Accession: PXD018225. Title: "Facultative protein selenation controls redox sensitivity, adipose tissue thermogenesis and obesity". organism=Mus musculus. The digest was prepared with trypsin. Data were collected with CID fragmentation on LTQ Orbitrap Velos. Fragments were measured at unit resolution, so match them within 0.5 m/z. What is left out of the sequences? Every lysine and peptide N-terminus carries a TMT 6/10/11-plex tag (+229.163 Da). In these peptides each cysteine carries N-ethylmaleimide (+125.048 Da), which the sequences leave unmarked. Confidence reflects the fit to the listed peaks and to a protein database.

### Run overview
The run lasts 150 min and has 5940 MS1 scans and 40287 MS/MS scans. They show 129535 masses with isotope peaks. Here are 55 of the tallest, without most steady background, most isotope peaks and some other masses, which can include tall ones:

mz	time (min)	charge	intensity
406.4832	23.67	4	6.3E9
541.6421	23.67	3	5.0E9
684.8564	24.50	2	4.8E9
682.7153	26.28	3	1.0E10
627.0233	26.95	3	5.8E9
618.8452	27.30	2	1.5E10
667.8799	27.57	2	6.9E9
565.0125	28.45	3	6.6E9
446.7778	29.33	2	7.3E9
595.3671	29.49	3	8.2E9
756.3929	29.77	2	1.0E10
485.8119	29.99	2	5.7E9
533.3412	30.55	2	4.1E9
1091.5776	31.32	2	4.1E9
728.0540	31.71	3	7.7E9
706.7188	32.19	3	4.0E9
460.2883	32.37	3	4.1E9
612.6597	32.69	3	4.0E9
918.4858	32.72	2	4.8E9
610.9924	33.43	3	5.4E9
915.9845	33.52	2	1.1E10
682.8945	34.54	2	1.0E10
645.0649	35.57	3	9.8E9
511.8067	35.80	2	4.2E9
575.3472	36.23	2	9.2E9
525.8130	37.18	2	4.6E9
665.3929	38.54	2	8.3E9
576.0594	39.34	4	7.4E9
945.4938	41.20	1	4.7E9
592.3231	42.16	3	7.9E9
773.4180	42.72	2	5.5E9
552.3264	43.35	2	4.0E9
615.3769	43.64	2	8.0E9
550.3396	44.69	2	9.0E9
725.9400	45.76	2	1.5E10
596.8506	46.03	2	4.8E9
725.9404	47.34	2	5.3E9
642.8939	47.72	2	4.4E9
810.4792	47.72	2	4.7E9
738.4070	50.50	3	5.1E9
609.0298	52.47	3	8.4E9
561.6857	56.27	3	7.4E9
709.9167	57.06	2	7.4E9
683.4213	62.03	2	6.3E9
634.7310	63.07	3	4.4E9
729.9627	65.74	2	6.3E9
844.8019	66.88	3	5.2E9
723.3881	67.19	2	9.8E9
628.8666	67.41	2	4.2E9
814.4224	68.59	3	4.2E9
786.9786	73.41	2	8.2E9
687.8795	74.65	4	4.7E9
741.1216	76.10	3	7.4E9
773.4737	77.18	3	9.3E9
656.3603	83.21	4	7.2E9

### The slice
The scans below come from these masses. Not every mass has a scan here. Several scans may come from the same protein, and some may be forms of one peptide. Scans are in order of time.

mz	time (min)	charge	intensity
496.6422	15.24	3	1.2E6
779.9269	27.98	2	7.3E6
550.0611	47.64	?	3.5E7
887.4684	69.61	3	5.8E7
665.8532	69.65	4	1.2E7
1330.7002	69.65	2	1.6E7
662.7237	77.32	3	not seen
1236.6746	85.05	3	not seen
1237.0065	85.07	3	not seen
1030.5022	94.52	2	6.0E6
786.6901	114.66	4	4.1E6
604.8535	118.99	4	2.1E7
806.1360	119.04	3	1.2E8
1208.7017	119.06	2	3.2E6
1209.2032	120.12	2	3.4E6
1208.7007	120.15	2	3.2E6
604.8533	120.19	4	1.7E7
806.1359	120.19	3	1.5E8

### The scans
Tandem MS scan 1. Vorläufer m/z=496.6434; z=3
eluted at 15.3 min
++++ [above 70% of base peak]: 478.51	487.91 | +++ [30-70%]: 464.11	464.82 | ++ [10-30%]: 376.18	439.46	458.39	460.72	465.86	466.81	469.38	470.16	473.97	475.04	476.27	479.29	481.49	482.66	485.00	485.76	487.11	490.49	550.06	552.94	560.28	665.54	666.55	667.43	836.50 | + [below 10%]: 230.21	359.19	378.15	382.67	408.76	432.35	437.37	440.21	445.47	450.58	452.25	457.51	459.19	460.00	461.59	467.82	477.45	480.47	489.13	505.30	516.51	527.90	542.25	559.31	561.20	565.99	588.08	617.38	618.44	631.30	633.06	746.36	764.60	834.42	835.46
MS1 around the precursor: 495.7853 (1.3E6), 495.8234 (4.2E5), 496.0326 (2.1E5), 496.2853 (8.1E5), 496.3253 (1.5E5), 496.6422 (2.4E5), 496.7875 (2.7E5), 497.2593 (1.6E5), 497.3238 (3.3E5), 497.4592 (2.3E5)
Fragment matches: nothing assigned
What it could be: no peptide assigned

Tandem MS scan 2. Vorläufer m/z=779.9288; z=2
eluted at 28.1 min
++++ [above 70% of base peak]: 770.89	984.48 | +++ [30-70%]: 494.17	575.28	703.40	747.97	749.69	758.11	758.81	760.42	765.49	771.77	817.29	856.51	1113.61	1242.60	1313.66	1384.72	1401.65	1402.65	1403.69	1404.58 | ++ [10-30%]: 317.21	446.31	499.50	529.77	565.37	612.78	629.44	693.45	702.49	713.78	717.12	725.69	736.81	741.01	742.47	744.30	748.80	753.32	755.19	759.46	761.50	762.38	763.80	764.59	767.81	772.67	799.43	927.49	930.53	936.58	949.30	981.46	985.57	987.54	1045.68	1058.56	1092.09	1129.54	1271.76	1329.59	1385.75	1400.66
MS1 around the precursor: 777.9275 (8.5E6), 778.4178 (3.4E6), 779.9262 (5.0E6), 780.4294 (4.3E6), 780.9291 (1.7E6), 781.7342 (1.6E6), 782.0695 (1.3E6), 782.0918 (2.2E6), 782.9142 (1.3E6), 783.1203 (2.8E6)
Fragment matches: 629.44 y7 | 742.47 y8 | 799.43 y9 | 856.51 y10 | 927.49 y11 | 984.48 y12 | 1113.61 y13 | 1242.60 y14 | 446.31 b2 | 575.28 b3 | 703.40 b5 | 760.42 b6 | 817.29 b7 | 930.53 b8 | 987.54 b9 | 1058.56 b10 | 1129.54 b11 | 1313.66 b13 | 1384.72 b14 | 317.21 y3 or b1 | 770.89 precursor-H2O 2+ | 761.50 b6 isotope | 985.57 y12 isotope | 1385.75 b14 isotope
What it could be: {"SEEGAGGLGAALAAR": "99%"}

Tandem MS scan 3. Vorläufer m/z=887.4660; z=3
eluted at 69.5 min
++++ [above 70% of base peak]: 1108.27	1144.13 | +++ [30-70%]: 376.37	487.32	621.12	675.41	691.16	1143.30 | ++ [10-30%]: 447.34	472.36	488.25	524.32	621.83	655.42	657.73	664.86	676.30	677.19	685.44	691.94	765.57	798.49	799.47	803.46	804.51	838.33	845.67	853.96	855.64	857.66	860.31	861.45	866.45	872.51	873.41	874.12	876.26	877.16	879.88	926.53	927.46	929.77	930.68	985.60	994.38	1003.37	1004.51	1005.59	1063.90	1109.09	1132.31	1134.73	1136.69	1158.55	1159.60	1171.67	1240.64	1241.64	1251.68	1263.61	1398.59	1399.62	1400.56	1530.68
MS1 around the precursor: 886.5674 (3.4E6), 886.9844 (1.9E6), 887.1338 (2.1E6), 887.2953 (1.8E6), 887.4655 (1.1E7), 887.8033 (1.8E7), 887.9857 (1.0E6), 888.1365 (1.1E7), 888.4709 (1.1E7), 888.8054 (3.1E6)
Fragment matches: 376.37 y1 | 447.34 y2 | 675.41 y3 | 803.46 y4 | 487.32 b3 | 685.44 b5 | 798.49 b6 | 926.53 b7 | 1240.64 b10 | 621.12 b10 2+ | 664.86 b11 2+ | 765.57 b13 2+ | 929.77 b16 2+ | 1143.30 b19 2+ | 872.51 y5-H2O | 873.41 y5-NH3 | 655.42 b11-H2O 2+ | 691.16 b12-H2O 2+ | 488.25 b3 isotope
What it could be: {"ASVPTIQDQASAMQLSQCAK": "99%"}

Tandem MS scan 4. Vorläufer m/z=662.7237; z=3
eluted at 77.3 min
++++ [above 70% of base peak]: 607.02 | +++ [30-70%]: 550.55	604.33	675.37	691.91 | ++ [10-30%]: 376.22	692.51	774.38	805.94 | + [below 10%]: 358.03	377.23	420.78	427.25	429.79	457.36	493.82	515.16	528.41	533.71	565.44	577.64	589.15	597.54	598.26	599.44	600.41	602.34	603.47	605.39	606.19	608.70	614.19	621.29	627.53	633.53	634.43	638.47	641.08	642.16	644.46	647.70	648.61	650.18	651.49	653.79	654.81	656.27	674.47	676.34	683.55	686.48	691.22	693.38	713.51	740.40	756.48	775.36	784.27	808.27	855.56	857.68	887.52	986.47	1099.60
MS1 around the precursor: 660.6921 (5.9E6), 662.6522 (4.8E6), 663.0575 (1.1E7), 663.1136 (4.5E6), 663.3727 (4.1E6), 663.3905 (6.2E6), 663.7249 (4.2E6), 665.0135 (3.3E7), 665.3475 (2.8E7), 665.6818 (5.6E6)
Fragment matches: 376.22 y1 | 604.33 y2 | 675.37 y3 | 774.38 y4 | 887.52 y5 | 457.36 b2 | 528.41 b3 | 599.44 b4 | 429.79 b7 2+ | 493.82 b8 2+ | 550.55 b9 2+ | 607.02 b10 2+ | 691.91 b12 2+ | 647.70 b11-H2O 2+ | 805.94 b13 2+ or y13-H2O 2+ | 377.23 y1 isotope | 600.41 b4 isotope | 605.39 y2 isotope | 676.34 y3 isotope | 775.36 y4 isotope
What it could be: {"QVAASTAQLLVACK": "99%"}

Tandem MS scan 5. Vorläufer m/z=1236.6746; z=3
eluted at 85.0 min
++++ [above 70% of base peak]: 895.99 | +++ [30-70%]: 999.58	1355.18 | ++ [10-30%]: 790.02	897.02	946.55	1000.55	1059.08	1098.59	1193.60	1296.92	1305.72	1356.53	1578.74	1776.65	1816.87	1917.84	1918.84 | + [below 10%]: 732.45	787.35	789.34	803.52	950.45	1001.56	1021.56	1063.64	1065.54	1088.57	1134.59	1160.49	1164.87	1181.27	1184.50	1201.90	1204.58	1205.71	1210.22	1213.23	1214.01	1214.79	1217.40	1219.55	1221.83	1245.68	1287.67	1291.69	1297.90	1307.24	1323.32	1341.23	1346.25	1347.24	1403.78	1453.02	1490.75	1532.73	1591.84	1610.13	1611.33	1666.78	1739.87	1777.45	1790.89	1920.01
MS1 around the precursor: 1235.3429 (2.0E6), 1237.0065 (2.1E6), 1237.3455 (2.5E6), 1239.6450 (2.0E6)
Fragment matches: 732.45 y4 | 803.52 y5 | 999.58 y7 | 1098.59 y8 | 1245.68 y9 | 1490.75 y12 | 1591.84 y13 | 1816.87 y15 | 1917.84 y16 | 1065.54 y18 2+ | 1287.67 y20 2+ | 1323.32 y21 2+ | 1611.33 y26 2+ | 787.35 b5 | 950.45 b6 | 1063.64 b7 | 1134.59 b8 | 1578.74 b10 | 790.02 b10 2+ | 1790.89 b12 | 895.99 b12 2+ | 946.55 b13 2+ | 1059.08 b15 2+ | 1305.72 b20 2+ | 1355.18 b21 2+ | 1666.78 b27 2+ | 1204.58 b9-NH3 | 1346.25 b21-H2O 2+ | 1193.60 a9 | 1000.55 y7 isotope | 1205.71 b9-NH3 isotope | 1918.84 y16 isotope
What it could be: {"AWEGNYLASKPDTPQTSGTFVPVANELK": "99%"}

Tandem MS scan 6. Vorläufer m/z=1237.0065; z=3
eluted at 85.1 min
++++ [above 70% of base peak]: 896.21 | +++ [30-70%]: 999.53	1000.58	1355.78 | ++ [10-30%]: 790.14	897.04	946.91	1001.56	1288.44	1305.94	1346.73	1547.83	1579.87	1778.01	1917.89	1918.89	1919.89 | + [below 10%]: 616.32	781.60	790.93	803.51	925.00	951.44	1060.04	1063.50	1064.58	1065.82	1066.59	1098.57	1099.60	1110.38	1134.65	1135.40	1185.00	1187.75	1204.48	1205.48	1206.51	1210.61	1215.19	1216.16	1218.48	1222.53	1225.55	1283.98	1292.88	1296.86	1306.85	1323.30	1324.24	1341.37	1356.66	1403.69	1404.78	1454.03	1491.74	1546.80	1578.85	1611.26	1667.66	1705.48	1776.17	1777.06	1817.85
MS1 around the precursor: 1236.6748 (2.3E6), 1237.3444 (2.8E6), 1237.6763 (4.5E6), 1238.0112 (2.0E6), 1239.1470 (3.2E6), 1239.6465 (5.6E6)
Compared with scan 5, the neutral mass is about 1.00 Da heavier. The peaks in common include scan 5's b12 2+, b13 2+, b20 2+, y5, y7, y8, y16 and y21 2+.
Fragment matches: 803.51 y5 | 999.53 y7 | 1098.57 y8 | 1346.73 y10 | 1403.69 y11 | 1917.89 y16 | 1323.30 y21 2+ | 616.32 b3 | 951.44 b6 | 1135.40 b8 | 1222.53 b9 | 1579.87 b10 | 896.21 b12 2+ | 946.91 b13 2+ | 1305.94 b20 2+ | 1355.78 b21 2+ | 1204.48 b9-H2O | 1205.48 b9-NH3 | 1000.58 y7 isotope | 1206.51 b9-NH3 isotope | 1918.89 y16 isotope
What it could be: {"AWEGN[+0.9840]YLASKPDTPQTSGTFVPVANELK": "85%"}

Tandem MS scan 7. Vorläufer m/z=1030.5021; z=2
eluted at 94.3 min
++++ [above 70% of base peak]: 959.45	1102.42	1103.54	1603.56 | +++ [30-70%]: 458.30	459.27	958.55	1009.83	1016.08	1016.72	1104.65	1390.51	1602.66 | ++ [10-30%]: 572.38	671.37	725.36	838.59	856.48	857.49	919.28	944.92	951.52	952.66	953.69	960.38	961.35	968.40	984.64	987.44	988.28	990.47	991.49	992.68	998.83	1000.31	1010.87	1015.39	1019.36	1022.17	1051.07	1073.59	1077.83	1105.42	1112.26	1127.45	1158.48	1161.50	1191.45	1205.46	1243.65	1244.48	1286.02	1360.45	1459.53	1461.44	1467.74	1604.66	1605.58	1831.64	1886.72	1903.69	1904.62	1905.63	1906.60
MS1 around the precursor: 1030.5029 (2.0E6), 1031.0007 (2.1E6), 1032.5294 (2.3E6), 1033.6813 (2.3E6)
Fragment matches: 458.30 y4 | 958.55 y8 | 1073.59 y9 | 572.38 b3 | 671.37 b4 | 856.48 b6 | 987.44 b7 | 1102.42 b8 | 1602.66 b12 | 959.45 a7 | 857.49 b6 isotope
What it could be: {"GCGVGQMDWAQDLGLR": "90%"}

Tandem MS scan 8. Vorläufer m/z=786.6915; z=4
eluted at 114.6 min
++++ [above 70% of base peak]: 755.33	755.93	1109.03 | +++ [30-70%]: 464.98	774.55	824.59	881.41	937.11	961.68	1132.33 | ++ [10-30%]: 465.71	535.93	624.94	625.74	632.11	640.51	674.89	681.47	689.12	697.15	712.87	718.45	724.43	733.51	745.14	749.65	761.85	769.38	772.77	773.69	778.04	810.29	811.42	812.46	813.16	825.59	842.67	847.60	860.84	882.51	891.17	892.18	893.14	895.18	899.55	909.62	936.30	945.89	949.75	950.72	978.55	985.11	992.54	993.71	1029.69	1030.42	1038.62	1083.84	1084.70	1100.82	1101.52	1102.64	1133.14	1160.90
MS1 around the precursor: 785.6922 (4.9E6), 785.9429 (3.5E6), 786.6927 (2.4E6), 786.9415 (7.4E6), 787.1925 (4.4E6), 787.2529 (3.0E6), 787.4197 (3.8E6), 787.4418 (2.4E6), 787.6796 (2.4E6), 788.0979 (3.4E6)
Fragment matches: 733.51 y2 | 1083.84 y15 2+ | 1132.33 y16 2+ | 1160.90 y17 2+ | 774.55 y17 3+ | 640.51 b4 | 824.59 b6 | 881.41 b7 | 978.55 b8 | 811.42 b14 2+ | 985.11 b17 2+ | 755.33 y16 3+ or b13 2+ | 825.59 b6 isotope | 882.51 b7 isotope
What it could be: {"IPEALAGPPNDFGLFLSDDDPKK": "90%"}

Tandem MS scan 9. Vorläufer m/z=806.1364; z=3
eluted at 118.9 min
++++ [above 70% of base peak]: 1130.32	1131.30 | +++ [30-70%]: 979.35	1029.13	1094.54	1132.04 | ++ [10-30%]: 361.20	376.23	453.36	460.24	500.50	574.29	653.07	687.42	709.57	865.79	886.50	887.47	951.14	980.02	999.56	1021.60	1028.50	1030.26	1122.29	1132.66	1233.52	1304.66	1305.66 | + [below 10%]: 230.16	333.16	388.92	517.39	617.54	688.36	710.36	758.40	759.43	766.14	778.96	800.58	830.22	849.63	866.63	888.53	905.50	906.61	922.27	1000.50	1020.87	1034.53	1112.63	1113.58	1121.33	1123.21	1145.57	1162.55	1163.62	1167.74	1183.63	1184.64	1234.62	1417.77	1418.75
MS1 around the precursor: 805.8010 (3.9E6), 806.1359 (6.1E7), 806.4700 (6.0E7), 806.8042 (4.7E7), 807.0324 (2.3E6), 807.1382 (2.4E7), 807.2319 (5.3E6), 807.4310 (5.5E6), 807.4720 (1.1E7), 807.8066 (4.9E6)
Fragment matches: 376.23 y1 | 388.92 y4 2+ | 905.50 y5 | 453.36 y5 2+ | 1034.53 y6 | 1162.55 y7 | 1233.52 y8 | 617.54 y8 2+ | 1304.66 y9 | 1417.77 y10 | 709.57 y10 2+ | 766.14 y11 2+ | 830.22 y12 2+ | 865.79 y13 2+ | 922.27 y14 2+ | 979.35 y16 2+ | 1028.50 y17 2+ | 361.20 b1 | 460.24 b2 | 517.39 b3 | 574.29 b4 | 687.42 b5 | 758.40 b6 | 886.50 b7 | 999.56 b8 | 500.50 b8 2+ | 1112.63 b9 | 1183.63 b10 | 759.43 y4-NH3 | 1145.57 y7-NH3 | 1094.54 b9-H2O | 333.16 a1 | 653.07 y9 2+ or y16 3+ | 688.36 b5 isotope | 1000.50 b8 isotope | 1113.58 b9 isotope | 1234.62 y8 isotope | 1305.66 y9 isotope | 1418.75 y10 isotope
What it could be: {"MVGGIAQIIAAQEEMLRK": "99%"}

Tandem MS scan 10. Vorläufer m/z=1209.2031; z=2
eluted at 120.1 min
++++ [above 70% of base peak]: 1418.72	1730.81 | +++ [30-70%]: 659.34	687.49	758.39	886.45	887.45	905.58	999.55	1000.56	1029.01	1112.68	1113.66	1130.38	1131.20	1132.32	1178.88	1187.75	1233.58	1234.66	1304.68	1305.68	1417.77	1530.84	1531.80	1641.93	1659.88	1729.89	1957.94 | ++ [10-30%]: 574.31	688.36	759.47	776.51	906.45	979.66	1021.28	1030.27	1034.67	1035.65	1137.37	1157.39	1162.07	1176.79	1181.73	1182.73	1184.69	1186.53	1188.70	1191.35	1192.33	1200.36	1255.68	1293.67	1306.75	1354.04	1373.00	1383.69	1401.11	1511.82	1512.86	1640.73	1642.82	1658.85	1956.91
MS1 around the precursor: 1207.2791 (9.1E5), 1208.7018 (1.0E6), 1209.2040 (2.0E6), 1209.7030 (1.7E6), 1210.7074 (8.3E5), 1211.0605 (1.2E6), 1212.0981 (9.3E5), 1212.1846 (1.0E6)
Fragment matches: 776.51 y4 | 905.58 y5 | 1034.67 y6 | 1233.58 y8 | 1304.68 y9 | 1417.77 y10 | 1530.84 y11 | 1658.85 y12 | 1729.89 y13 | 1029.01 y17 2+ | 574.31 b4 | 687.49 b5 | 758.39 b6 | 886.45 b7 | 999.55 b8 | 1112.68 b9 | 1511.82 b13 | 1640.73 b14 | 1021.28 b17 2+ | 659.34 a5 | 688.36 b5 isotope | 906.45 y5 isotope | 1000.56 b8 isotope | 1234.66 y8 isotope | 1305.68 y9 isotope
What it could be: {"MVGGIAQIIAAQEEMLRK isolated at M+1": "70%", "MVGGIAQ[+0.9840]IIAAQEEMLRK": "30%"}
Deamidation and a 13C precursor both add about 1 Da.

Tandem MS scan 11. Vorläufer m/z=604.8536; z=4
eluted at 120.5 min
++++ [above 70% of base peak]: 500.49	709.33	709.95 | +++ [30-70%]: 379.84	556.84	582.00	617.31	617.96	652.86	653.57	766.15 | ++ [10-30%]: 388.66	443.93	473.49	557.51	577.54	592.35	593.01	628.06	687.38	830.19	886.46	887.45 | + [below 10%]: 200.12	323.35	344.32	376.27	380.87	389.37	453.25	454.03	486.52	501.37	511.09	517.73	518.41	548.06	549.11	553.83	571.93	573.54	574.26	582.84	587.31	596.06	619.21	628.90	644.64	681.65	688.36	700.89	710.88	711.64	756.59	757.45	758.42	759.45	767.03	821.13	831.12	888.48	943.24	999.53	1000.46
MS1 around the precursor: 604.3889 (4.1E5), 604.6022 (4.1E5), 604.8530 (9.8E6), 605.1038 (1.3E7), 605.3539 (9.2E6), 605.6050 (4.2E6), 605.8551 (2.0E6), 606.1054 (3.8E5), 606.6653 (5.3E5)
Same neutral mass as scan 9, in a different charge state, but 2 min later. Shared peaks include that scan's b8, b8 2+, y1, y4 2+, y8 2+, y10 2+, y11 2+ and y12 2+.
Fragment matches: 376.27 y1 | 388.66 y4 2+ | 582.00 y7 2+ | 617.31 y8 2+ | 652.86 y9 2+ | 709.33 y10 2+ | 473.49 y10 3+ | 766.15 y11 2+ | 511.09 y11 3+ | 830.19 y12 2+ | 577.54 y13 3+ | 574.26 b4 | 687.38 b5 | 758.42 b6 | 443.93 b7 2+ | 999.53 b8 | 500.49 b8 2+ | 556.84 b9 2+ | 592.35 b10 2+ | 628.06 b11 2+ | 756.59 b13 2+ | 943.24 b16 2+ | 886.46 b7 or b15 2+ | 688.36 b5 isotope | 1000.46 b8 isotope
What it could be: {"MVGGIAQIIAAQEEMLRK": "99%"}

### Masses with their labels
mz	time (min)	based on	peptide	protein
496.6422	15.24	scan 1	no label	-
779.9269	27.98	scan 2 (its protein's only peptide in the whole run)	SEEGAGGLGAALAAR	Upf3a (rests on one peptide)
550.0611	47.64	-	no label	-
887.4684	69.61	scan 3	ASVPTIQDQASAMQLSQCAK	Tln1
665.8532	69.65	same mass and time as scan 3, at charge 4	ASVPTIQDQASAMQLSQCAK	Tln1
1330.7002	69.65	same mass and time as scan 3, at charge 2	ASVPTIQDQASAMQLSQCAK	Tln1
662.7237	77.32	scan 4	QVAASTAQLLVACK	Tln1 (or a close relative)
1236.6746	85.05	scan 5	AWEGNYLASKPDTPQTSGTFVPVANELK	Myo1d
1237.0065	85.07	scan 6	AWEGN[+0.9840]YLASKPDTPQTSGTFVPVANELK	Myo1d
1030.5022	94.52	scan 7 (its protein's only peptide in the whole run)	GCGVGQMDWAQDLGLR	Tnks1bp1 (rests on one peptide)
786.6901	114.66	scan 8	IPEALAGPPNDFGLFLSDDDPKK	Tln1
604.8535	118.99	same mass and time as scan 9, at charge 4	MVGGIAQIIAAQEEMLRK	Tln1
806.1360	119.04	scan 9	MVGGIAQIIAAQEEMLRK	Tln1
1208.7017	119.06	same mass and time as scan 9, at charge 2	MVGGIAQIIAAQEEMLRK	Tln1
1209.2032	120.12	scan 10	MVGGIAQIIAAQEEMLRK isolated at M+1 (uncertain)	Tln1
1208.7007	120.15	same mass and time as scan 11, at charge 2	MVGGIAQIIAAQEEMLRK	Tln1
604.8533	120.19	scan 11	MVGGIAQIIAAQEEMLRK	Tln1
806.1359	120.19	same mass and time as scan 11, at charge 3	MVGGIAQIIAAQEEMLRK	Tln1

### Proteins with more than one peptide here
- Scans 3, 4, 8, 9, 10 and 11: 4 peptides of Talin-1 (Tln1, P26039). These scans cover residues 36-58, 1006-1025, 2430-2443 and 2494-2511 of its 2541 residues. 1 of the peptides could also come from a close relative.